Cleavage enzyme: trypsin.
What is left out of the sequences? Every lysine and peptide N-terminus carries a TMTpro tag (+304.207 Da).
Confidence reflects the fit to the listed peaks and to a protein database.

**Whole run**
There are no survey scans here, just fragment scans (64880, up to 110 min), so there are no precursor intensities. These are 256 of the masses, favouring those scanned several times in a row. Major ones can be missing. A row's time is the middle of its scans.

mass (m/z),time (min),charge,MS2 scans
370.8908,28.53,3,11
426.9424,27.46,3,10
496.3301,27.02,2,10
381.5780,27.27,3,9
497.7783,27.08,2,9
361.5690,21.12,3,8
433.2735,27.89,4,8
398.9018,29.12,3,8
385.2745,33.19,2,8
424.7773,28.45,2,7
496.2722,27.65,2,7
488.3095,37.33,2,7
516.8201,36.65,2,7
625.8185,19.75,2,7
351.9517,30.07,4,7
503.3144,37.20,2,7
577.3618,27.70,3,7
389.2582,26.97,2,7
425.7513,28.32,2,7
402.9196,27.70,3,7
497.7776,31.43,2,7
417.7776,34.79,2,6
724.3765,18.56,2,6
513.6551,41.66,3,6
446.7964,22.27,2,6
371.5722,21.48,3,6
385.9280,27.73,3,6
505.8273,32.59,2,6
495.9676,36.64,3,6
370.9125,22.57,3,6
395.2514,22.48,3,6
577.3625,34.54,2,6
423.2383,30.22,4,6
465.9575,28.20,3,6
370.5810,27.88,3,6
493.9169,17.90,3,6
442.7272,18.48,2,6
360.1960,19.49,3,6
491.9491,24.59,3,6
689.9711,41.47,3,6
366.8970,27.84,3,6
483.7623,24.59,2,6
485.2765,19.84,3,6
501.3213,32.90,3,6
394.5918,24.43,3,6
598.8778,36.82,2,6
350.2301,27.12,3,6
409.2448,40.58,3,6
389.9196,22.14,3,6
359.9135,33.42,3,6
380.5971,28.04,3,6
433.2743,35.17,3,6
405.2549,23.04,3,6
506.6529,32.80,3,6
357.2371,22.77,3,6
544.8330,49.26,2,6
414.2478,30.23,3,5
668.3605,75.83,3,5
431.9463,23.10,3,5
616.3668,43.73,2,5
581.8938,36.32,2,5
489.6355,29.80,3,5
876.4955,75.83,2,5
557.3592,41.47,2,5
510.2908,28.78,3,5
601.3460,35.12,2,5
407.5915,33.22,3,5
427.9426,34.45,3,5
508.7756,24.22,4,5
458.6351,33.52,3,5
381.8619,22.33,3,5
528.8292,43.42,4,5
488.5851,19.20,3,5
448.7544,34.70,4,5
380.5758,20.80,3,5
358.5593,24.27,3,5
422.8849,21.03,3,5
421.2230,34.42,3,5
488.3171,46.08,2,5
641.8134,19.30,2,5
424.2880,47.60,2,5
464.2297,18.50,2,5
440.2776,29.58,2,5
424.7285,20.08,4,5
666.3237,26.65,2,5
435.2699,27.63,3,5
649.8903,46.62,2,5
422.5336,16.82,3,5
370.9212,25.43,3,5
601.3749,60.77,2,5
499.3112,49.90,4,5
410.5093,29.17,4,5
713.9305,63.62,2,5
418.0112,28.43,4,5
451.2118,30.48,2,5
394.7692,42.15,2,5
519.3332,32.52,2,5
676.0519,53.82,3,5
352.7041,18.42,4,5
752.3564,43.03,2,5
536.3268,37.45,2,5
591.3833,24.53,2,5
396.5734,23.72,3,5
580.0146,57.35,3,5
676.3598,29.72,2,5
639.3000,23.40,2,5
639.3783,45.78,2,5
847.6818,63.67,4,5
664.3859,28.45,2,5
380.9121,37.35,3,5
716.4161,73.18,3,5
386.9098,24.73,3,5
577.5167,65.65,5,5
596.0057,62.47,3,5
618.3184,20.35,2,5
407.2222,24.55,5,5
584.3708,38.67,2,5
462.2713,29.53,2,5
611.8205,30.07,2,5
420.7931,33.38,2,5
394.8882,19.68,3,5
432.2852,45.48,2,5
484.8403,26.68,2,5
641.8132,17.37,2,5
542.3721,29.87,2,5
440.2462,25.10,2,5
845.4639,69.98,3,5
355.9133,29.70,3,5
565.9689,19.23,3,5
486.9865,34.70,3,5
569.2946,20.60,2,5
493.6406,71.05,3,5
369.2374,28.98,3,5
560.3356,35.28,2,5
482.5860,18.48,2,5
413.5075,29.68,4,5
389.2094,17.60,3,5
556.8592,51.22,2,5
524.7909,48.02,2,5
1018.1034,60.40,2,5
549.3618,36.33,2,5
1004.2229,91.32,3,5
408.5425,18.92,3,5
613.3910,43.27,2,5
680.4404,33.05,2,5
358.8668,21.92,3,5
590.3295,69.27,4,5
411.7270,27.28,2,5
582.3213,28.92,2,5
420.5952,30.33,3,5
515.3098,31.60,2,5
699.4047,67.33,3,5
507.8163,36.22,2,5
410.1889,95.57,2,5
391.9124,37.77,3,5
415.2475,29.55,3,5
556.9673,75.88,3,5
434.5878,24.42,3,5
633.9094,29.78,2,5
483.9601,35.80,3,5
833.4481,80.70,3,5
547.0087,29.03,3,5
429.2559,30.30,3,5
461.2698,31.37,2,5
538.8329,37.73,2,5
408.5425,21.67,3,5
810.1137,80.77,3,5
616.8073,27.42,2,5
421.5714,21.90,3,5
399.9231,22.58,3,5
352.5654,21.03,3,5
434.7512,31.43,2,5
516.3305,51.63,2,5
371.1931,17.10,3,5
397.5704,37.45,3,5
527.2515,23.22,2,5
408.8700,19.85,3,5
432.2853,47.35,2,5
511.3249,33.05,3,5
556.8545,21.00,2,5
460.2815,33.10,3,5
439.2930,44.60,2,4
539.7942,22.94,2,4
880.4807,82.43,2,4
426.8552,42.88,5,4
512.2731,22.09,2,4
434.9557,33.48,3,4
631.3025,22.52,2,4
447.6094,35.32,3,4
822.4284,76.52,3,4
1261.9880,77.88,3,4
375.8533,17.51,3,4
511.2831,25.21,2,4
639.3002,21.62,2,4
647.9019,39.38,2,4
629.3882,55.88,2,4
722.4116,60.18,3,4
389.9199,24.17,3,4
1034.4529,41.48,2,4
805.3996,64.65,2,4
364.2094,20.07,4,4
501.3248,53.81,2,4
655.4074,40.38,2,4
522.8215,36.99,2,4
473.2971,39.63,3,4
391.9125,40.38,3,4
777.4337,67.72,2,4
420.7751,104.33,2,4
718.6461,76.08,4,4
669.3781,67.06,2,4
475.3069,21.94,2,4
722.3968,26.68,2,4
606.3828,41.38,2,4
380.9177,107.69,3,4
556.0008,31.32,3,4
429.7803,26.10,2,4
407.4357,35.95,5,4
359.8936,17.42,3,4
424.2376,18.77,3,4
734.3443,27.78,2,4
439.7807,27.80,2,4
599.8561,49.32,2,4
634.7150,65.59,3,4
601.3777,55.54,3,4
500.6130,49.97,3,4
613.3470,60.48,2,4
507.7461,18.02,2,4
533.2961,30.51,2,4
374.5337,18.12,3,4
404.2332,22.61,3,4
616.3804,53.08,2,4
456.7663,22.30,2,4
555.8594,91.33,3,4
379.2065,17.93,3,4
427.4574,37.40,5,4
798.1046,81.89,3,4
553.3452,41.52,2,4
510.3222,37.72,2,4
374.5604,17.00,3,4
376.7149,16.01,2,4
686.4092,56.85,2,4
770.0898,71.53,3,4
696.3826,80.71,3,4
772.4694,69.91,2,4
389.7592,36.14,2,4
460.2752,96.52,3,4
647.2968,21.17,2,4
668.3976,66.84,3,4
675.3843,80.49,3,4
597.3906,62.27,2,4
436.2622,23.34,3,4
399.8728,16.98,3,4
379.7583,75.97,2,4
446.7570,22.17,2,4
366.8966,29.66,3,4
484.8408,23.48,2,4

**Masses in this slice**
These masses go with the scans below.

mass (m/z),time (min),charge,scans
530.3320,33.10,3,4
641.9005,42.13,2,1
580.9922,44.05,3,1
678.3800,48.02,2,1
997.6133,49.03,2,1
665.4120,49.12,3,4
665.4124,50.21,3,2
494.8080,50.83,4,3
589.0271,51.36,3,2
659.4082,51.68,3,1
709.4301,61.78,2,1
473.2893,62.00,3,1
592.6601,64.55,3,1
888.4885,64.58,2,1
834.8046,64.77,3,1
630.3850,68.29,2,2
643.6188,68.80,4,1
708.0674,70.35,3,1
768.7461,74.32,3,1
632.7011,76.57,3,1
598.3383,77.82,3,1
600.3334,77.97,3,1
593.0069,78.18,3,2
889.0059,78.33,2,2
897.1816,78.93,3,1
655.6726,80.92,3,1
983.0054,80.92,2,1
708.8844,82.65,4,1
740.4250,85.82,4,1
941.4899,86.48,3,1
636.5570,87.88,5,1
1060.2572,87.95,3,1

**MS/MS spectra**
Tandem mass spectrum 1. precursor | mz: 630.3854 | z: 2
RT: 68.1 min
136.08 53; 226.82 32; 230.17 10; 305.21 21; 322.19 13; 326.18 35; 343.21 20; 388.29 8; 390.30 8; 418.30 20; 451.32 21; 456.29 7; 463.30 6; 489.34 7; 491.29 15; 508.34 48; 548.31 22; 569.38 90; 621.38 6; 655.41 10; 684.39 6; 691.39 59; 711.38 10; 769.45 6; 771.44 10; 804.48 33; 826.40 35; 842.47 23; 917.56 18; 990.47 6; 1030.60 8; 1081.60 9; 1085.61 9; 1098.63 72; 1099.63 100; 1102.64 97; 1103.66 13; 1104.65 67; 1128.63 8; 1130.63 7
Best hit: IASDLLPAR 99%
Peak assignments:
| m/z | ion |
|---|---|
| 569.38 | y5 |
| 691.39 | b4 |
| 326.18 | y3-NH3 |
| 804.48 | b5 |
| 842.47 | y8 |
| 305.21 | intact tag |
| 343.21 | y3 |
| 418.30 | b1 |
| 917.56 | b6 |
| 771.44 | y7 |
| 390.30 | a1 |
| 489.34 | b2 |
| 456.29 | y4 |
| 621.38 | precursor-H2O²⁺ |
Looks chimeric with: WGYDYTGNADNNANFGK (4+, m/z 629.56): y1 451.32, y2 508.34, b2 548.31, y3 655.41, b3 711.38, y4 769.45, b4 826.40

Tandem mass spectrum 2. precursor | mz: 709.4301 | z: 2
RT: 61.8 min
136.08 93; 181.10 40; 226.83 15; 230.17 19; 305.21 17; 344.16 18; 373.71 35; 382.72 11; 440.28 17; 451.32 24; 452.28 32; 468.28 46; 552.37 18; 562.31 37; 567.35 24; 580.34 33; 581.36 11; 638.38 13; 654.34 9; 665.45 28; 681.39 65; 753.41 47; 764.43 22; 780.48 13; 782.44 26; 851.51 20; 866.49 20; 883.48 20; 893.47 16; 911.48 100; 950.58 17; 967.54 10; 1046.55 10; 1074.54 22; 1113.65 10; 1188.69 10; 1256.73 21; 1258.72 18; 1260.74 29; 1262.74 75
Best hit: YVADLTK 99%
Peak assignments:
| m/z | ion |
|---|---|
| 136.08 | imm. Y |
| 753.41 | b4 |
| 468.28 | b1 |
| 665.45 | y3 |
| 451.32 | y1 |
| 567.35 | b2 |
| 866.49 | b5 |
| 851.51 | y5 |
| 552.37 | y2 |
| 305.21 | intact tag |
| 950.58 | y6 |
| 440.28 | a1 |
| 638.38 | b3 |
| 780.48 | y4 |
| 967.54 | b6 |

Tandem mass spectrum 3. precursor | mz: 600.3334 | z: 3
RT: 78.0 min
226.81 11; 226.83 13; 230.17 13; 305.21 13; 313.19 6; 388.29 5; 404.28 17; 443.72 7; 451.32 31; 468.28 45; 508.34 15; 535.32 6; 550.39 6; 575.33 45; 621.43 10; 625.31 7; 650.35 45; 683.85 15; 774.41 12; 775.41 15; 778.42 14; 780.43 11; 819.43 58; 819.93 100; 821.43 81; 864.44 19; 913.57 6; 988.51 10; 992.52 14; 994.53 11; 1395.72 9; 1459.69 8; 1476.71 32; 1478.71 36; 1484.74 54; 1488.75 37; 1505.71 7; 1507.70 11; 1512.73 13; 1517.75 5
Best hit: VMDVDSLYVK with a sodium ion in place of a proton (+21.982 Da) (unlocalised) 90%
Peak assignments:
| m/z | ion |
|---|---|
| 575.33 | y7²⁺ |
| 650.35 | b3 |
| 451.32 | y1 |
| 404.28 | b1 |
| 305.21 | intact tag |
| 1395.72 | y9 |
| 913.57 | y5 |
| 550.39 | y2 |
| 535.32 | b2 |

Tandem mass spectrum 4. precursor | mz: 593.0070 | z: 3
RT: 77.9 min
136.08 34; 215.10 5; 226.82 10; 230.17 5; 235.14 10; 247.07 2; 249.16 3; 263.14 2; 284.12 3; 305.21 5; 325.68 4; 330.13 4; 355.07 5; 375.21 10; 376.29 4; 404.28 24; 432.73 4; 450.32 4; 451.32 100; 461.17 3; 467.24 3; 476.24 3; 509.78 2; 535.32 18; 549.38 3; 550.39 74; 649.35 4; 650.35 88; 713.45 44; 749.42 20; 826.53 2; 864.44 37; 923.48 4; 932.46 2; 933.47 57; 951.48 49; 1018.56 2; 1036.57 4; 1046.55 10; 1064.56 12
Compared with scan 3, the neutral mass is about 21.98 Da lighter. Recurring here: that scan's b1, b2, b3, y1 and y2.
Best hit: VMDVDSLYVK 99%
Peak assignments:
| m/z | ion |
|---|---|
| 451.32 | y1 |
| 650.35 | b3 |
| 550.39 | y2 |
| 933.47 | b6-H2O |
| 951.48 | b6 |
| 713.45 | y3 |
| 864.44 | b5 |
| 136.08 | imm. Y |
| 404.28 | b1 |
| 749.42 | b4 |
| 535.32 | b2 |
| 1064.56 | b7 |
| 1046.55 | b7-H2O |
| 235.14 | int. YV-CO |
| 215.10 | int. DV |
| 305.21 | intact tag |
| 923.48 | a6 |
| 376.29 | a1 |
| 330.13 | int. DVD |
| 1036.57 | a7 |
| 461.17 | int. MDVD |
| 826.53 | y4 |
| 247.07 | int. MD |
| 263.14 | int. YV |

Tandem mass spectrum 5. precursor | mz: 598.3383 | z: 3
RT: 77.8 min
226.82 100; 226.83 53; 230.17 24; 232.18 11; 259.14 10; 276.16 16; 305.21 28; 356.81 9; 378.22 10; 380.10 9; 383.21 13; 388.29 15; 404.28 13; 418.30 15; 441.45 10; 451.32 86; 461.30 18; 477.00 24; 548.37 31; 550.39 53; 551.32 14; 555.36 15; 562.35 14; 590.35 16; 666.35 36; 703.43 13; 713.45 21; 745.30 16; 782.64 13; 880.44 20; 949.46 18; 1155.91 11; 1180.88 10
Relative to scan 4, this peptide measures about 15.99 Da heavier. The peaks in common include scan 4's b1, y1, y2 and y3. Moved by the same mass: scan 4's b2 to 551.32, b3 to 666.35, b5 to 880.44.
Best hit: VM(ox)DVDSLYVK 99%
Peak assignments:
| m/z | ion |
|---|---|
| 451.32 | y1 |
| 550.39 | y2 |
| 666.35 | b3 |
| 305.21 | intact tag |
| 713.45 | y3 |
| 880.44 | b5 |
| 949.46 | b6-H2O |
| 551.32 | b2 |
| 404.28 | b1 |

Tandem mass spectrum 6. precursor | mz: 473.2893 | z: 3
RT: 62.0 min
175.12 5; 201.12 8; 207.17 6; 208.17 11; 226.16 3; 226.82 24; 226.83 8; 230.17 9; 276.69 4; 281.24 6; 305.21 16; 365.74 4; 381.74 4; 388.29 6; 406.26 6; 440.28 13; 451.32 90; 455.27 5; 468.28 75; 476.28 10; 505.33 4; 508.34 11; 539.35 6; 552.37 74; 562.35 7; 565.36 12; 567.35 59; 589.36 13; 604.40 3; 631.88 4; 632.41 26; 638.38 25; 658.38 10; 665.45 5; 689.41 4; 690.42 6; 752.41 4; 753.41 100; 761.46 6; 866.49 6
Same neutral mass as scan 2, in a different charge state and at about the same time. Shared peaks include that scan's b1, b2, b3, b4, b5, y1, y2 and y3.
Best hit: YVADLTK 99%
Peak assignments:
| m/z | ion |
|---|---|
| 753.41 | b4 |
| 451.32 | y1 |
| 468.28 | b1 |
| 552.37 | y2 |
| 567.35 | b2 |
| 638.38 | b3 |
| 305.21 | intact tag |
| 440.28 | a1 |
| 539.35 | a2 |
| 866.49 | b5 |
| 665.45 | y3 |
| 381.74 | y4-H2O²⁺ |
| 276.69 | y2²⁺ |
| 226.16 | y1²⁺ |

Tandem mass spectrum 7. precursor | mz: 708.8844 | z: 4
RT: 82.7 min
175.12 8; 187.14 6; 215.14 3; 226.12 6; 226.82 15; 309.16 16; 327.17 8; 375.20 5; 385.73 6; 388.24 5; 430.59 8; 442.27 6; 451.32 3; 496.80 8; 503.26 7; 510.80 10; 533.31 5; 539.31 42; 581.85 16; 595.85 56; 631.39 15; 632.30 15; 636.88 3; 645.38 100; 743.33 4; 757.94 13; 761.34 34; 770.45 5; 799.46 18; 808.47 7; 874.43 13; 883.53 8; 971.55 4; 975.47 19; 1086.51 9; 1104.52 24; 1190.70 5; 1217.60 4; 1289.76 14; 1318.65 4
Best hit: THLNLHGLVPQTIETIEEQAER 99%
Peak assignments:
| m/z | ion |
|---|---|
| 645.38 | b9²⁺ |
| 595.85 | b8²⁺ |
| 539.31 | b7²⁺ |
| 761.34 | y6 |
| 1104.52 | y9 |
| 975.47 | y8 |
| 799.46 | b12-H2O²⁺ |
| 309.16 | int. PQT-H2O |
| 632.30 | y5 |
| 1289.76 | b9 |
| 874.43 | y7 |
| 757.94 | b11²⁺ |
| 510.80 | b6²⁺ |
| 1086.51 | y9-H2O |
| 327.17 | int. PQT |
| 430.59 | b9³⁺ |
| 175.12 | y1 |
| 883.53 | b5 |
| 808.47 | b12²⁺ |
| 503.26 | y4 |
| 385.73 | b4²⁺ |
| 187.14 | int. TI-CO |
| 442.27 | b5²⁺ |
| 226.12 | int. PQ |
| 1190.70 | b8 |
| 375.20 | y3 |
| 770.45 | b4 |
| 971.55 | b15-NH3²⁺ |
| 1217.60 | y10 |
| 743.33 | y6-H2O |
| 1318.65 | y11 |
| 215.14 | int. TI |
| 636.88 | b9-NH3²⁺ |

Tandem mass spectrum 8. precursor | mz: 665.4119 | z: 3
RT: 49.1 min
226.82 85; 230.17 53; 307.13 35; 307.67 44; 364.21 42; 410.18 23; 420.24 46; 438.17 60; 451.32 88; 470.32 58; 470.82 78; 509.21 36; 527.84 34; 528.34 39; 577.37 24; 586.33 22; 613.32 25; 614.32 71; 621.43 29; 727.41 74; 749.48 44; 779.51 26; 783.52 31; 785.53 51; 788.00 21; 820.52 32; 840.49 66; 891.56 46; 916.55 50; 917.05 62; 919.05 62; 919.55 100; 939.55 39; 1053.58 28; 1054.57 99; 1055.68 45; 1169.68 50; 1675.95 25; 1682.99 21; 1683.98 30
Best hit: DGHLIVN(deam)GKK 98%
Peak assignments:
| m/z | ion |
|---|---|
| 451.32 | y1 |
| 470.82 | y3²⁺ |
| 727.41 | b4 |
| 614.32 | b3 |
| 840.49 | b5 |
| 420.24 | b1 |
| 1055.68 | y4 |
| 307.67 | b3²⁺ |
| 364.21 | b4²⁺ |
| 528.34 | y4²⁺ |
| 939.55 | b6 |
| 586.33 | a3 |
| 788.00 | y9²⁺ |

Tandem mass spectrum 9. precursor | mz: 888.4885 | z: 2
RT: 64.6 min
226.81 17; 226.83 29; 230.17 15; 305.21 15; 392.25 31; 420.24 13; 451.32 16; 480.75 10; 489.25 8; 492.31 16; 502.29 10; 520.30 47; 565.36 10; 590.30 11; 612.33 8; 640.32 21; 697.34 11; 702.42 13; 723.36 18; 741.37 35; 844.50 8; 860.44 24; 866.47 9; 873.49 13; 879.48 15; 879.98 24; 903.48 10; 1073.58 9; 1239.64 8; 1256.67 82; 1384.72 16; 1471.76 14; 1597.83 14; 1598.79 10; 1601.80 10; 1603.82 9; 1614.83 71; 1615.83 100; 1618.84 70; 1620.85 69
Best hit: SQPGTQGLLTWQR 99%
Peak assignments:
| m/z | ion |
|---|---|
| 1256.67 | y11 |
| 520.30 | b2 |
| 392.25 | b1 |
| 879.98 | precursor-NH3²⁺ |
| 1384.72 | y12 |
| 492.31 | a2 |
| 305.21 | intact tag |
| 879.48 | precursor-H2O²⁺ |
| 873.49 | y7 |
| 590.30 | y4 |
| 502.29 | b2-H2O |
| 903.48 | b6 |
| 1073.58 | b8 |
| 489.25 | y3 |
| 1239.64 | y11-NH3 |

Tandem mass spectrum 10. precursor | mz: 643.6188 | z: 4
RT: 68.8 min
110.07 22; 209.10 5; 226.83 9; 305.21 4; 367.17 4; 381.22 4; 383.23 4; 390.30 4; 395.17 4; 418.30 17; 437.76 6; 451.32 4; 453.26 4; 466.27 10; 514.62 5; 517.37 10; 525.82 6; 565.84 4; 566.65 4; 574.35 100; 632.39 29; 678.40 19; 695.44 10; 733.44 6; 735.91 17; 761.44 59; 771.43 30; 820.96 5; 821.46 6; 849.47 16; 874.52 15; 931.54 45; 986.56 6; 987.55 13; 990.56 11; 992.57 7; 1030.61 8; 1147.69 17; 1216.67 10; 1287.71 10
Best hit: IVDELGVADAHPAGARPFK 99%
Peak assignments:
| m/z | ion |
|---|---|
| 574.35 | y8²⁺ |
| 761.44 | b4 |
| 931.54 | b6 |
| 771.43 | y12²⁺ |
| 632.39 | b3 |
| 110.07 | imm. H |
| 678.40 | y10²⁺ |
| 418.30 | b1 |
| 735.91 | y11²⁺ |
| 1147.69 | y8 |
| 849.47 | y14²⁺ |
| 874.52 | b5 |
| 517.37 | b2 |
| 1216.67 | b9 |
| 1287.71 | b10 |
| 695.44 | y3 |
| 1030.61 | b7 |
| 821.46 | y13²⁺ 13C |
| 525.82 | y7²⁺ |
| 733.44 | a4 |
| 820.96 | y13²⁺ |
| 209.10 | int. AH |
| 514.62 | y12³⁺ |
| 451.32 | y1 |
| 395.17 | int. ADAH |
| 390.30 | a1 |
| 453.26 | int. PAGAR |
| 305.21 | intact tag |
| 383.23 | y8³⁺ |
| 566.65 | y14³⁺ |
| 565.84 | y8-NH3²⁺ |

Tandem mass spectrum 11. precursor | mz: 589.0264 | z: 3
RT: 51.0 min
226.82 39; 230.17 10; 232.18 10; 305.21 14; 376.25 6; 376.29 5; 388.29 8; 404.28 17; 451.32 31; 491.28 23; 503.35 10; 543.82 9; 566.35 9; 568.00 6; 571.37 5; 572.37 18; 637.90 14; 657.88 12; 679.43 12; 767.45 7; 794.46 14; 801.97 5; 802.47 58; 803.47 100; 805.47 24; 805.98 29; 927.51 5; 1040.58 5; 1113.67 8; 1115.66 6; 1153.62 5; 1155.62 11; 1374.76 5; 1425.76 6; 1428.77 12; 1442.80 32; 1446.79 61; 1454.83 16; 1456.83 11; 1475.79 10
Best hit: ADYKIDK 99%
Peak assignments:
| m/z | ion |
|---|---|
| 451.32 | y1 |
| 491.28 | b2 |
| 305.21 | intact tag |
| 637.90 | y5²⁺ |
| 679.43 | y3 |
| 657.88 | b6²⁺ |
| 566.35 | y2 |
| 543.82 | b4²⁺ |
| 376.25 | b1 |

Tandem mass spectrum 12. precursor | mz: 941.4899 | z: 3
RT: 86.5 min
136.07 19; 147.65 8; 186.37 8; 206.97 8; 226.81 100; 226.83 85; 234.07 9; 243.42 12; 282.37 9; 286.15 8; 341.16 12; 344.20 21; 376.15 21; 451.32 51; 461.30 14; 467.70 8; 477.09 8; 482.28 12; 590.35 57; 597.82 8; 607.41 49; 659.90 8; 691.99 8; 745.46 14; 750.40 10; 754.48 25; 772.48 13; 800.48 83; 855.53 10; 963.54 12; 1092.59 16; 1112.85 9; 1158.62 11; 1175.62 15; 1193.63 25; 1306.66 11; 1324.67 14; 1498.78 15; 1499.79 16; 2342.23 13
Best hit: GVEPIYETMPGWSESTFGVK 99%
Peak assignments:
| m/z | ion |
|---|---|
| 800.48 | b5 |
| 590.35 | b3 |
| 451.32 | y1 |
| 607.41 | y3 |
| 1193.63 | b8 |
| 754.48 | y4 |
| 136.07 | imm. Y |
| 1092.59 | b7 |
| 1499.79 | y11 13C |
| 1175.62 | b8-H2O |
| 1498.78 | y11 |
| 461.30 | b2 |
| 1324.67 | b9 |
| 772.48 | a5 |
| 341.16 | int. PGW |
| 963.54 | b6 |
| 1158.62 | y8 |
| 1306.66 | b9-H2O |
| 855.53 | y5 |

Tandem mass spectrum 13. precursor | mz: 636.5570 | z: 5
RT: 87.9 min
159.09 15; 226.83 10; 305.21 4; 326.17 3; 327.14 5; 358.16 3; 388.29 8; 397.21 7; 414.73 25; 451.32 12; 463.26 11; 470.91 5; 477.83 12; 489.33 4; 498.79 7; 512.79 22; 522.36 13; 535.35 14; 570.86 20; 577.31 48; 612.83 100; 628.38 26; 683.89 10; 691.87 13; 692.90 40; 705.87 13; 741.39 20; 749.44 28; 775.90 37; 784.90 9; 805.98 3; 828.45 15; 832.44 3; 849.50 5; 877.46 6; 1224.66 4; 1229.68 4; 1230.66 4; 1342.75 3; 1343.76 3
Best hit: ALHSDPVEAWASIIEDADKAK 99%
Peak assignments:
| m/z | ion |
|---|---|
| 612.83 | b9²⁺ |
| 577.31 | b8²⁺ |
| 692.90 | y7²⁺ |
| 775.90 | b12-H2O²⁺ |
| 749.44 | y8²⁺ |
| 628.38 | y6²⁺ |
| 414.73 | b5²⁺ |
| 512.79 | b7²⁺ |
| 570.86 | y5²⁺ |
| 741.39 | b11²⁺ |
| 828.45 | b5 |
| 159.09 | imm. W |
| 535.35 | y4²⁺ |
| 522.36 | y2 |
| 705.87 | b10²⁺ |
| 451.32 | y1 |
| 477.83 | y3²⁺ |
| 463.26 | b6²⁺ |
| 683.89 | y7-H2O²⁺ |
| 784.90 | b12²⁺ |
| 397.21 | int. PVEA |
| 849.50 | y10²⁺ |
| 1224.66 | b9 |
| 489.33 | b2 |
| 305.21 | intact tag |
| 358.16 | int. IED |
| 805.98 | y9²⁺ |
| 832.44 | b13-H2O²⁺ |
| 326.17 | int. PVE |

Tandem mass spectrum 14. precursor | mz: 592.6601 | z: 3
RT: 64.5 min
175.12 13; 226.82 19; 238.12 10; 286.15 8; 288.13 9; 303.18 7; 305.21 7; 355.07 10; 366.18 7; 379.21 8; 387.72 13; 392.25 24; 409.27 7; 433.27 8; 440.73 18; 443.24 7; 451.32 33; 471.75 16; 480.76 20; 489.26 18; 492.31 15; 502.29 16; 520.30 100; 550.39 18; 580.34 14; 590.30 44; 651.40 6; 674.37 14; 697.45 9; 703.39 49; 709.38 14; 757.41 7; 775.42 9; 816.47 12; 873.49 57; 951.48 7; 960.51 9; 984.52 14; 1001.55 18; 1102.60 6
Same neutral mass as scan 9, in a different charge state and at about the same time. Recurring here: that scan's b1, b2, y3, y4 and y7.
Best hit: SQPGTQGLLTWQR 99%
Peak assignments:
| m/z | ion |
|---|---|
| 520.30 | b2 |
| 873.49 | y7 |
| 703.39 | y5 |
| 590.30 | y4 |
| 392.25 | b1 |
| 1001.55 | y8 |
| 489.26 | y3 |
| 502.29 | b2-H2O |
| 492.31 | a2 |
| 984.52 | y8-NH3 |
| 674.37 | b4 |
| 175.12 | y1 |
| 816.47 | y6 |
| 288.13 | int. TW |
| 960.51 | b7 |
| 775.42 | b5 |
| 286.15 | y2-NH3 |
| 757.41 | b5-H2O |
| 303.18 | y2 |
| 305.21 | intact tag |
| 1102.60 | y9 |
Looks chimeric with: AGFENGAQFVK (3+, m/z 592.67): b2 433.27, y1 451.32, y2 550.39, b3 580.34, y3 697.45, b4 709.38, b7 951.48

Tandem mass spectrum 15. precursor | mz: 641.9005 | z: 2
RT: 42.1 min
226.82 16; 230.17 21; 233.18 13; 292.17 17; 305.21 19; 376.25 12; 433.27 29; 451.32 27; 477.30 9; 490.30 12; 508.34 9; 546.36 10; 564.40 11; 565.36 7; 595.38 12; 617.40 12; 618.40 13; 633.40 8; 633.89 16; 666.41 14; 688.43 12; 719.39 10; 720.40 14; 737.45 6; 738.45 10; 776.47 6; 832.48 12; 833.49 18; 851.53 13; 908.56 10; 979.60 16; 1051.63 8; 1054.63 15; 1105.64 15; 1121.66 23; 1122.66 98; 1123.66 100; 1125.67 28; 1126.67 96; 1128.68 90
Best hit: QLAASGK 99%
Peak assignments:
| m/z | ion |
|---|---|
| 433.27 | b1 |
| 451.32 | y1 |
| 305.21 | intact tag |
| 666.41 | y4 |
| 688.43 | b4 |
| 595.38 | y3 |
| 832.48 | b6 |
| 617.40 | b3 |
| 546.36 | b2 |
| 508.34 | y2 |
| 633.40 | precursor-NH3²⁺ |
| 737.45 | y5 |

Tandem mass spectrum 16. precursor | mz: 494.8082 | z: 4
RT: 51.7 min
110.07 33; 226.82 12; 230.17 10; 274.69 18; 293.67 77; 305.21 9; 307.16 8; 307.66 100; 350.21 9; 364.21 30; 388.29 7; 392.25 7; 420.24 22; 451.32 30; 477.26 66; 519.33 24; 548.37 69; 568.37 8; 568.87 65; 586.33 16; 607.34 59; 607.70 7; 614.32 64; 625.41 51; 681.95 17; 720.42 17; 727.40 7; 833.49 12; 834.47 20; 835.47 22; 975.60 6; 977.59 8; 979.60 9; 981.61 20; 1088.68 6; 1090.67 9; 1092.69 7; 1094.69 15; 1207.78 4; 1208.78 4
Relative to scan 8, this peptide measures about 18.01 Da lighter. The peaks in common include scan 8's b1, b3, b3²⁺, b4, b4²⁺ and y1. Moved by the same mass, divided by the ion's charge: that scan's y4²⁺ to 519.33.
Best hit: DGHLIVN(-nh3)GKK 75%
Peak assignments:
| m/z | ion |
|---|---|
| 307.66 | b3²⁺ |
| 477.26 | b2 |
| 568.87 | y5²⁺ |
| 614.32 | b3 |
| 625.41 | y6²⁺ |
| 110.07 | imm. H |
| 451.32 | y1 |
| 364.21 | b4²⁺ |
| 519.33 | y4²⁺ |
| 420.24 | b1 |
| 681.95 | y7²⁺ |
| 586.33 | a3 |
| 305.21 | intact tag |
| 727.40 | b4 |
| 392.25 | a1 |

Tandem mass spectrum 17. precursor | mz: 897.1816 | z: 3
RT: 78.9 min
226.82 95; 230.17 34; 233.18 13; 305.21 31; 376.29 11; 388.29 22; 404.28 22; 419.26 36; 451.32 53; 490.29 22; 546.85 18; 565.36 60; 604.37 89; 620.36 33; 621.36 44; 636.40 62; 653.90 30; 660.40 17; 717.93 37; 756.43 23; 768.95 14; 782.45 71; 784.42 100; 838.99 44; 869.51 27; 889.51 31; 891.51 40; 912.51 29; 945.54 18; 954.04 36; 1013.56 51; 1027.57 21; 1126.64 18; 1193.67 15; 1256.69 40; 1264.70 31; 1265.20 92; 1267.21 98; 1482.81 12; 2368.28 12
Best hit: NAGLKDVQELTEFANK 99%
Peak assignments:
| m/z | ion |
|---|---|
| 604.37 | b6²⁺ |
| 782.45 | b9²⁺ |
| 636.40 | y3 |
| 565.36 | y2 |
| 451.32 | y1 |
| 1013.56 | y6 |
| 838.99 | b10²⁺ |
| 891.51 | precursor-NH3³⁺ |
| 717.93 | b8²⁺ |
| 419.26 | b1 |
| 954.04 | b12²⁺ |
| 889.51 | b11²⁺ |
| 305.21 | intact tag |
| 653.90 | b7²⁺ |
| 912.51 | y5 |
| 490.29 | b2 |
| 1027.57 | b13²⁺ |
| 1126.64 | y7 |
| 546.85 | b5²⁺ |
| 660.40 | b4 |
| 1482.81 | y10 |

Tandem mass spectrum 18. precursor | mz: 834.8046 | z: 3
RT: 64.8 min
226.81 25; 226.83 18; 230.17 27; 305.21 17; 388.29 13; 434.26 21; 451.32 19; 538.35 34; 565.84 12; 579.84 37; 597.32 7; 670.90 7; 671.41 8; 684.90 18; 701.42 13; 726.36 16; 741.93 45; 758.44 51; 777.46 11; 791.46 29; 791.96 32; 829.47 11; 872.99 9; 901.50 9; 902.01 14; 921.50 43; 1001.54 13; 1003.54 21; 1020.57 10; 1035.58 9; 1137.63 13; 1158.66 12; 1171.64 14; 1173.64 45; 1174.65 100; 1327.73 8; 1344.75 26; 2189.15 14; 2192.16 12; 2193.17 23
Best hit: EYEKPLNVYGYSK 99%
Peak assignments:
| m/z | ion |
|---|---|
| 758.44 | y4 |
| 741.93 | b7²⁺ |
| 921.50 | y5 |
| 579.84 | b4²⁺ |
| 538.35 | y2 |
| 791.96 | b8²⁺ 13C |
| 791.46 | b8²⁺ |
| 1344.75 | y9 |
| 434.26 | b1 |
| 1003.54 | y6-NH3 |
| 451.32 | y1 |
| 684.90 | b6²⁺ |
| 305.21 | intact tag |
| 726.36 | b3 |
| 902.01 | b10²⁺ 13C |
| 701.42 | y3 |
| 1158.66 | b4 |
| 1020.57 | y6 |
| 901.50 | b10²⁺ |
| 872.99 | b9²⁺ |
| 1327.73 | y9-NH3 |
| 597.32 | b2 |

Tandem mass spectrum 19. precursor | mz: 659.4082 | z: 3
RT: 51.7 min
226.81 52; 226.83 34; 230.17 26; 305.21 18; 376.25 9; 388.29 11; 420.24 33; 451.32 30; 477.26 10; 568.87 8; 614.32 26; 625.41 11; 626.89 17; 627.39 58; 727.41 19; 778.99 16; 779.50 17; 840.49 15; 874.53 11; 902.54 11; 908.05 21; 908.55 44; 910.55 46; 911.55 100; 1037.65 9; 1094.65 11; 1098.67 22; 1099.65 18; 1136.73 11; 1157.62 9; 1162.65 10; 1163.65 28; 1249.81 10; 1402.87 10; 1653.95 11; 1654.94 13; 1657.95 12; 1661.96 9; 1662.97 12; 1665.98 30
Compared with scan 8, the neutral mass is about 18.01 Da lighter. Shared peaks include that scan's b1, b3, b4, b5 and y1. Moved by the same mass, divided by the ion's charge: scan 8's y4 to 1037.65, y9²⁺ to 778.99.
Best hit: DGHLIVN(-nh3)GKK 70%
Peak assignments:
| m/z | ion |
|---|---|
| 420.24 | b1 |
| 451.32 | y1 |
| 614.32 | b3 |
| 727.41 | b4 |
| 305.21 | intact tag |
| 779.50 | y9²⁺ 13C |
| 778.99 | y9²⁺ |
| 840.49 | b5 |
| 625.41 | y6²⁺ |
| 1136.73 | y5 |
| 477.26 | b2 |
| 1249.81 | y6 |
| 1037.65 | y4 |
| 568.87 | y5²⁺ |

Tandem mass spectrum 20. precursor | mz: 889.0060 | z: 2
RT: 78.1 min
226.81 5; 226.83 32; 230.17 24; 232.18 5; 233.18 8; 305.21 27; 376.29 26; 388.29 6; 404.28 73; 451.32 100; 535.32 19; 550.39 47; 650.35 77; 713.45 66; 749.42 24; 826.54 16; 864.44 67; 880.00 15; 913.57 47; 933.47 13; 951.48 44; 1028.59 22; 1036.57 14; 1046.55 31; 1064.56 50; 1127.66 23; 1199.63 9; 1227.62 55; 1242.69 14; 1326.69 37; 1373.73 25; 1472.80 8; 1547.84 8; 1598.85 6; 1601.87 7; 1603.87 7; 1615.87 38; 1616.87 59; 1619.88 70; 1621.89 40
Same neutral mass as scan 4, at another charge and at about the same time. Shared peaks include scan 4's b4, b5, b6, b7, y1, y2, y3 and y4.
Best hit: VMDVDSLYVK 99%
Peak assignments:
| m/z | ion |
|---|---|
| 451.32 | y1 |
| 650.35 | b3 |
| 404.28 | b1 |
| 864.44 | b5 |
| 713.45 | y3 |
| 1227.62 | b8 |
| 1064.56 | b7 |
| 913.57 | y5 |
| 550.39 | y2 |
| 951.48 | b6 |
| 1326.69 | b9 |
| 1046.55 | b7-H2O |
| 305.21 | intact tag |
| 376.29 | a1 |
| 1373.73 | y9 |
| 749.42 | b4 |
| 1127.66 | y7 |
| 1028.59 | y6 |
| 535.32 | b2 |
| 826.54 | y4 |
| 880.00 | precursor-H2O²⁺ |
| 1036.57 | a7 |
| 1242.69 | y8 |
| 933.47 | b6-H2O |
| 1199.63 | a8 |

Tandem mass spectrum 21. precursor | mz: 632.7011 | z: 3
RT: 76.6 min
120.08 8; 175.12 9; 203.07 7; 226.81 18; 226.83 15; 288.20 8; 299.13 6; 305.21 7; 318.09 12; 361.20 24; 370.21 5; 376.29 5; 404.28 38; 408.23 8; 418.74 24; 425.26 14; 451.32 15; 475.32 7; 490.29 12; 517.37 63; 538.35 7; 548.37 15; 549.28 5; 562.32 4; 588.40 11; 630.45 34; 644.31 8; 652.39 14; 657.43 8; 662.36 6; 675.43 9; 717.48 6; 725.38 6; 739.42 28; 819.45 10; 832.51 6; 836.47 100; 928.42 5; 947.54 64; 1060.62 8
Best hit: VLLSDDLPSNIHLR 99%
Peak assignments:
| m/z | ion |
|---|---|
| 836.47 | y7 |
| 947.54 | b6 |
| 517.37 | b2 |
| 404.28 | b1 |
| 630.45 | b3 |
| 739.42 | y6 |
| 418.74 | y7²⁺ |
| 652.39 | y5 |
| 425.26 | y3 |
| 318.09 | int. SDD |
| 819.45 | y7-NH3 |
| 175.12 | y1 |
| 288.20 | y2 |
| 1060.62 | b7 |
| 408.23 | y3-NH3 |
| 203.07 | int. SD |
| 305.21 | intact tag |
| 538.35 | y4 |
| 717.48 | b4 |
| 832.51 | b5 |
| 662.36 | int. PSNIHL |
| 299.13 | int. PSN |
| 549.28 | int. PSNIH |
| 376.29 | a1 |
| 370.21 | y6²⁺ |

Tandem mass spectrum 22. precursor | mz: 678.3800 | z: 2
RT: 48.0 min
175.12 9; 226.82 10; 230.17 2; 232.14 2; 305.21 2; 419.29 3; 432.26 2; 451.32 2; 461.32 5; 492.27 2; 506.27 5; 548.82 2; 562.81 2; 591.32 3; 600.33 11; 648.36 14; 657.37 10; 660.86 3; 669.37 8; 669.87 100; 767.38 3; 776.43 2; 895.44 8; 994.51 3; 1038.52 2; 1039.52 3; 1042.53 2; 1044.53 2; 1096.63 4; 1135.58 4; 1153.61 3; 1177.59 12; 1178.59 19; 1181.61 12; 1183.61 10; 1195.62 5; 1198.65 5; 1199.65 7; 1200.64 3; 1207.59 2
Best hit: RQFGMSIGR 99%
Peak assignments:
| m/z | ion |
|---|---|
| 669.87 | precursor-NH3²⁺ |
| 175.12 | y1 |
| 669.37 | precursor-H2O²⁺ |
| 895.44 | y8 |
| 461.32 | b1 |
| 506.27 | b6²⁺ |
| 767.38 | y7 |
| 591.32 | b8²⁺ |
| 994.51 | b6-NH3 |
| 562.81 | b7²⁺ |
| 305.21 | intact tag |
| 776.43 | b4-NH3 |
| 432.26 | y4 |
| 232.14 | y2 |

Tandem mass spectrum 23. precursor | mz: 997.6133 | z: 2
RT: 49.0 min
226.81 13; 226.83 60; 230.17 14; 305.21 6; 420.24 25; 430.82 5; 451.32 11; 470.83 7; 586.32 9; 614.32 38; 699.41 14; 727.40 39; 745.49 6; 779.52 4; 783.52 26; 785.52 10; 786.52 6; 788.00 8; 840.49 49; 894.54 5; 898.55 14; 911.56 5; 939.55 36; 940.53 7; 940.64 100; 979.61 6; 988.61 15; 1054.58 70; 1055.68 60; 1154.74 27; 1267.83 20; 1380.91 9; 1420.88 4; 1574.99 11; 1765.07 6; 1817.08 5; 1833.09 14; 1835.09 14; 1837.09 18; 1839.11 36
Same neutral mass as scan 8, at another charge and at about the same time. The peaks in common include scan 8's b1, b3, b4, b5, b6, y1, y4 and y9²⁺.
Best hit: DGHLIVN(deam)GKK 99%
Peak assignments:
| m/z | ion |
|---|---|
| 940.64 | y3 |
| 1054.58 | b7 |
| 1055.68 | y4 |
| 840.49 | b5 |
| 727.40 | b4 |
| 614.32 | b3 |
| 939.55 | b6 |
| 1154.74 | y5 |
| 420.24 | b1 |
| 1267.83 | y6 |
| 988.61 | precursor-H2O²⁺ |
| 699.41 | a4 |
| 451.32 | y1 |
| 1574.99 | y9 |
| 1380.91 | y7 |
| 586.32 | a3 |
| 788.00 | y9²⁺ |
| 305.21 | intact tag |
| 911.56 | a6 |

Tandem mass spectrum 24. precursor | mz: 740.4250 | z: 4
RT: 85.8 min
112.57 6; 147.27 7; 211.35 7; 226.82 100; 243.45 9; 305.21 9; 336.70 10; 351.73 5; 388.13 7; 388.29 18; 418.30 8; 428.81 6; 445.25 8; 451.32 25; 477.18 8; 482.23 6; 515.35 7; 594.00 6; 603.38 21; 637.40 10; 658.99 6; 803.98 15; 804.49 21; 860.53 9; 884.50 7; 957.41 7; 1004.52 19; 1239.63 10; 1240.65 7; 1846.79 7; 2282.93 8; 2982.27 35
Best hit: IQGVETELKIPFNDEWK 90%
Peak assignments:
| m/z | ion |
|---|---|
| 451.32 | y1 |
| 603.38 | b3 |
| 804.49 | b9²⁺ 13C |
| 803.98 | b9²⁺ |
| 637.40 | y2 |
| 1239.63 | y7 |
| 305.21 | intact tag |
| 860.53 | b10²⁺ |
| 418.30 | b1 |
| 884.50 | y9-NH3²⁺ |

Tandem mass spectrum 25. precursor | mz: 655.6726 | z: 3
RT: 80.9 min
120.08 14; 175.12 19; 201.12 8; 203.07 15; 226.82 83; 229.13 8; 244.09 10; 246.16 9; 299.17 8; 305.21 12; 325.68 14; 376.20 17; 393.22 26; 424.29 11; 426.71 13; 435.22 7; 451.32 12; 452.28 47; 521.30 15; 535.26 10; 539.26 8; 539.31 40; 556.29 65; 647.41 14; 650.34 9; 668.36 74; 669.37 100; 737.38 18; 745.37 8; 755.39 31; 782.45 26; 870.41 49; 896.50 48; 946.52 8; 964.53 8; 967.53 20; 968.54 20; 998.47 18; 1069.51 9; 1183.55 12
Best hit: FSESDQANILYFAR 80% / FSESDQANLLYFAR 15%
Peak assignments for the first candidate:
| m/z | ion |
|---|---|
| 669.37 | y5 |
| 668.36 | b3 |
| 556.29 | y4 |
| 870.41 | b5 |
| 896.50 | y7 |
| 452.28 | b1 |
| 539.31 | b2 |
| 755.39 | b4 |
| 393.22 | y3 |
| 782.45 | y6 |
| 968.54 | y8 13C |
| 967.53 | y8 |
| 175.12 | y1 |
| 998.47 | b6 |
| 737.38 | b4-H2O |
| 376.20 | y3-NH3 |
| 203.07 | int. SD |
| 521.30 | b2-H2O |
| 120.08 | imm. F |
| 1183.55 | b8 |
| 305.21 | intact tag |
| 424.29 | a1 |
| 244.09 | int. DQ |
| 650.34 | b3-H2O |
| 246.16 | y2 |
| 1069.51 | b7 |
| 229.13 | y2-NH3 |
| 299.17 | int. ANI |
| 539.26 | y4-NH3 |

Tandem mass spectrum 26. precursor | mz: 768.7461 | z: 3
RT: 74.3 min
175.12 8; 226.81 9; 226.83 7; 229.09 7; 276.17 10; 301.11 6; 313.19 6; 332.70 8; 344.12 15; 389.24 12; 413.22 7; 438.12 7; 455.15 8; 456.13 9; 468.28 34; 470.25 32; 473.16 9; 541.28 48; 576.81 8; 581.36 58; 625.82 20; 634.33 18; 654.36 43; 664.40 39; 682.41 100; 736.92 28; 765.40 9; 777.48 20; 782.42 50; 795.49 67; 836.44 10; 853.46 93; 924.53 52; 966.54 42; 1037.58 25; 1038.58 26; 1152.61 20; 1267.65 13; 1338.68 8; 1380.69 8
Best hit: YITIENNDALAQLAGHTR 99%
Peak assignments:
| m/z | ion |
|---|---|
| 682.41 | b3 |
| 853.46 | y8 |
| 795.49 | b4 |
| 581.36 | b2 |
| 924.53 | b5 |
| 782.42 | y7 |
| 541.28 | y5 |
| 654.36 | y6 |
| 966.54 | y9 |
| 664.40 | b3-H2O |
| 468.28 | b1 |
| 470.25 | y4 |
| 1038.58 | b6 |
| 1037.58 | y10 |
| 777.48 | b4-H2O |
| 1152.61 | b7 |
| 344.12 | int. NND |
| 1267.65 | b8 |
| 836.44 | y8-NH3 |
| 276.17 | y2 |
| 765.40 | y7-NH3 |
| 473.16 | int. ENND |
| 1380.69 | y13 |
| 175.12 | y1 |
| 1338.68 | b9 |
| 576.81 | y11²⁺ |
| 229.09 | int. NN |
| 413.22 | y3 |
| 301.11 | int. NDA |
| 313.19 | int. LAQ |

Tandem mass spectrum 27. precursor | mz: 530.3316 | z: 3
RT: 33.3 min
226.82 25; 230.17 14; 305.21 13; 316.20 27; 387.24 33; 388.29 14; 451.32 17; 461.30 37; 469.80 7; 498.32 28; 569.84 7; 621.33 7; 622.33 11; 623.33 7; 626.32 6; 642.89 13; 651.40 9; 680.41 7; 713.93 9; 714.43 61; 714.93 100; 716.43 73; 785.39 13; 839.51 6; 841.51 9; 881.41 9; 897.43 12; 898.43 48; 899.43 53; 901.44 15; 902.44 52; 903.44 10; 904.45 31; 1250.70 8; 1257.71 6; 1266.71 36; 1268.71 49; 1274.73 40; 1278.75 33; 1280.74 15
Best hit: unknown

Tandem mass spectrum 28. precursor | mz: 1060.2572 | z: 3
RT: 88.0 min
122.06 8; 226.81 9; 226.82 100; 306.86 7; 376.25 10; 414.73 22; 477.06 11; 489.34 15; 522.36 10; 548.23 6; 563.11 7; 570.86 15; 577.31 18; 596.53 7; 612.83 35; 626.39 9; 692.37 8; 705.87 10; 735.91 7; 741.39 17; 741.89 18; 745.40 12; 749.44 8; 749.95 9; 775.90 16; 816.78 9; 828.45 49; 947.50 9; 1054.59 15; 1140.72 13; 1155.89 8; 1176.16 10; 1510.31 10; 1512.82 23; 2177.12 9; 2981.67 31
Same neutral mass as scan 13, in a different charge state and at about the same time. Shared peaks include that scan's b5²⁺, b8²⁺, b9²⁺, b10²⁺, b11²⁺, y2, y5²⁺ and y8²⁺.
Best hit: ALHSDPVEAWASIIEDADKAK 99%
Peak assignments:
| m/z | ion |
|---|---|
| 828.45 | b5 |
| 612.83 | b9²⁺ |
| 414.73 | b5²⁺ |
| 577.31 | b8²⁺ |
| 741.89 | b11²⁺ 13C |
| 741.39 | b11²⁺ |
| 775.90 | b12-H2O²⁺ |
| 570.86 | y5²⁺ |
| 1054.59 | precursor-NH3³⁺ |
| 489.34 | b2 |
| 1140.72 | y5 |
| 376.25 | b1 |
| 1176.16 | y16²⁺ |
| 705.87 | b10²⁺ |
| 522.36 | y2 |
| 626.39 | b3 |
| 749.44 | y8²⁺ |

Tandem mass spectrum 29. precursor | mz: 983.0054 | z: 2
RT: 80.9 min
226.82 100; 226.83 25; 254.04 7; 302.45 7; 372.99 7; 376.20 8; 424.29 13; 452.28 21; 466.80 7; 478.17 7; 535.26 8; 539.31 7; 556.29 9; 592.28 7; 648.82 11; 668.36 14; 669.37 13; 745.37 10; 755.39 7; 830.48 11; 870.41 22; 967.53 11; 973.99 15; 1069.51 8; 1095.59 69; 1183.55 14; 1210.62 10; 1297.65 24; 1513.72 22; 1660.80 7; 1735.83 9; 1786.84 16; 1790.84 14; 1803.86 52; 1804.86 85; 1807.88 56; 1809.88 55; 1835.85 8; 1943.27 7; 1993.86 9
Best hit: FSESDQANILYFAR 80% / FSESDQANLLYFAR 15%
Peak assignments for the first candidate:
| m/z | ion |
|---|---|
| 1095.59 | y9 |
| 1297.65 | y11 |
| 1513.72 | y13 |
| 870.41 | b5 |
| 452.28 | b1 |
| 973.99 | precursor-H2O²⁺ |
| 668.36 | b3 |
| 1183.55 | b8 |
| 424.29 | a1 |
| 669.37 | y5 |
| 967.53 | y8 |
| 1210.62 | y10 |
| 556.29 | y4 |
| 376.20 | y3-NH3 |
| 1069.51 | b7 |
| 539.31 | b2 |
| 755.39 | b4 |

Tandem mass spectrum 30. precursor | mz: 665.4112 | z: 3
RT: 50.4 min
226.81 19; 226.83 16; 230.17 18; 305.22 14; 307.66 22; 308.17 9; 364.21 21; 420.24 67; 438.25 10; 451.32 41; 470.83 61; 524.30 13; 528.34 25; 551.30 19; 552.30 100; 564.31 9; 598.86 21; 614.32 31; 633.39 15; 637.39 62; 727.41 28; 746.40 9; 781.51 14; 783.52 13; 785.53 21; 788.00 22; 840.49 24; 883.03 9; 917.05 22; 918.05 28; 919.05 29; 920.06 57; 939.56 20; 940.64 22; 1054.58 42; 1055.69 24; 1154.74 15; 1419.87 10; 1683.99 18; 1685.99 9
Same neutral mass as scan 23, in a different charge state. Shared peaks include that scan's b4, b5, b6, b7, y1, y3, y5 and y9²⁺.
Best hit: DGHLIVN(deam)GKK 99%
Peak assignments:
| m/z | ion |
|---|---|
| 420.24 | b1 |
| 470.83 | y3²⁺ |
| 1054.58 | b7 |
| 451.32 | y1 |
| 614.32 | b3 |
| 727.41 | b4 |
| 528.34 | y4²⁺ |
| 840.49 | b5 |
| 788.00 | y9²⁺ |
| 940.64 | y3 |
| 307.66 | b3²⁺ |
| 364.21 | b4²⁺ |
| 939.56 | b6 |
| 1154.74 | y5 |
| 305.22 | intact tag |
| 308.17 | int. GHL |

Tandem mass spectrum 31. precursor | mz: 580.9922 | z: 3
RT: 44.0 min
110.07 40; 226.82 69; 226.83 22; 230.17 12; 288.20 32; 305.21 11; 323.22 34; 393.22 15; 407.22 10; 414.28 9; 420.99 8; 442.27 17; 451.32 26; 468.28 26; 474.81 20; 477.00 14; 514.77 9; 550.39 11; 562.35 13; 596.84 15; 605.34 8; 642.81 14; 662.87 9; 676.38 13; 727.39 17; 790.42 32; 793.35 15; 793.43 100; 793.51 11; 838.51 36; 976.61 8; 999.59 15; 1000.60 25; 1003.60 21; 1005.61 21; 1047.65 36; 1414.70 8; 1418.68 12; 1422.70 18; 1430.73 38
Best hit: EDEDVKEIR 90%
Peak assignments:
| m/z | ion |
|---|---|
| 288.20 | y2 |
| 474.81 | y5²⁺ |
| 727.39 | b7²⁺ |
| 793.35 | b4 |
| 596.84 | y7²⁺ |
| 305.21 | intact tag |
| 662.87 | b6²⁺ |

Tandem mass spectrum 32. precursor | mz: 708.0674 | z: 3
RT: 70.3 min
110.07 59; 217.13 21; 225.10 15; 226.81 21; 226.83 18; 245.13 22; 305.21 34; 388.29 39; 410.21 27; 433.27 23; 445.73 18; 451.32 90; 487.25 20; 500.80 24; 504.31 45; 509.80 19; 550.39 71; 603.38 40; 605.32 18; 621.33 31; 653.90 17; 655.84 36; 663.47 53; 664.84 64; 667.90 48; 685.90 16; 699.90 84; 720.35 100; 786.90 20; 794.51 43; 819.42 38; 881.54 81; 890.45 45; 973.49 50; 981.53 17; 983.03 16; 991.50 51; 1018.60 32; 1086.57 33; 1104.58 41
Best hit: NADDVATLHSMLVK 99%
Peak assignments:
| m/z | ion |
|---|---|
| 720.35 | b4 |
| 451.32 | y1 |
| 881.54 | y5 |
| 550.39 | y2 |
| 664.84 | b10²⁺ |
| 110.07 | imm. H |
| 663.47 | y3 |
| 991.50 | b7 |
| 973.49 | b7-H2O |
| 890.45 | b6 |
| 794.51 | y4 |
| 1104.58 | b8 |
| 819.42 | b5 |
| 655.84 | b10-H2O²⁺ |
| 305.21 | intact tag |
| 1086.57 | b8-H2O |
| 1018.60 | y6 |
| 621.33 | b9²⁺ |
| 500.80 | y6-H2O²⁺ |
| 786.90 | b12²⁺ |
| 509.80 | y6²⁺ |
| 605.32 | b3 |
| 225.10 | int. HS |

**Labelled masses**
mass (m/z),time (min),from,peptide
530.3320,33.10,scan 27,unlabelled
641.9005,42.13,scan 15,QLAASGK
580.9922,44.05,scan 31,EDEDVKEIR
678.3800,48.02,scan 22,RQFGMSIGR
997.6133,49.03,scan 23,DGHLIVN(deam)GKK
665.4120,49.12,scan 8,DGHLIVN(deam)GKK
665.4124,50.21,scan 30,DGHLIVN(deam)GKK
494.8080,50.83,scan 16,DGHLIVN(-nh3)GKK (uncertain)
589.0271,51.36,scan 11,ADYKIDK
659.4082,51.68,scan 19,DGHLIVN(-nh3)GKK (uncertain)
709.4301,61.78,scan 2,YVADLTK
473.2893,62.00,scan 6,YVADLTK
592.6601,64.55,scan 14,SQPGTQGLLTWQR
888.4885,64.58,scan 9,SQPGTQGLLTWQR
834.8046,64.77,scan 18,EYEKPLNVYGYSK
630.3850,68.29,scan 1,IASDLLPAR
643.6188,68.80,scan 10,IVDELGVADAHPAGARPFK
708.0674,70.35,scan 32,NADDVATLHSMLVK
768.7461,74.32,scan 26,YITIENNDALAQLAGHTR
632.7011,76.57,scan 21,VLLSDDLPSNIHLR
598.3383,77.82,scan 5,VM(ox)DVDSLYVK
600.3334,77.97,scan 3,"VMDVDSLYVK and a sodium ion in place of a proton (+21.982 Da), position not fixed by the fragments"
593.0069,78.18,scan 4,VMDVDSLYVK
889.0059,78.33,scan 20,VMDVDSLYVK
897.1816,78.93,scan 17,NAGLKDVQELTEFANK
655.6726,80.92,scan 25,FSESDQANILYFAR (I or L uncertain)
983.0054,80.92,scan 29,FSESDQANILYFAR (I or L uncertain)
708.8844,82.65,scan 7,THLNLHGLVPQTIETIEEQAER
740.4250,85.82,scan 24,IQGVETELKIPFNDEWK
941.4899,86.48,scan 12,GVEPIYETMPGWSESTFGVK
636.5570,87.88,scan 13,ALHSDPVEAWASIIEDADKAK
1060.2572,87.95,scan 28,ALHSDPVEAWASIIEDADKAK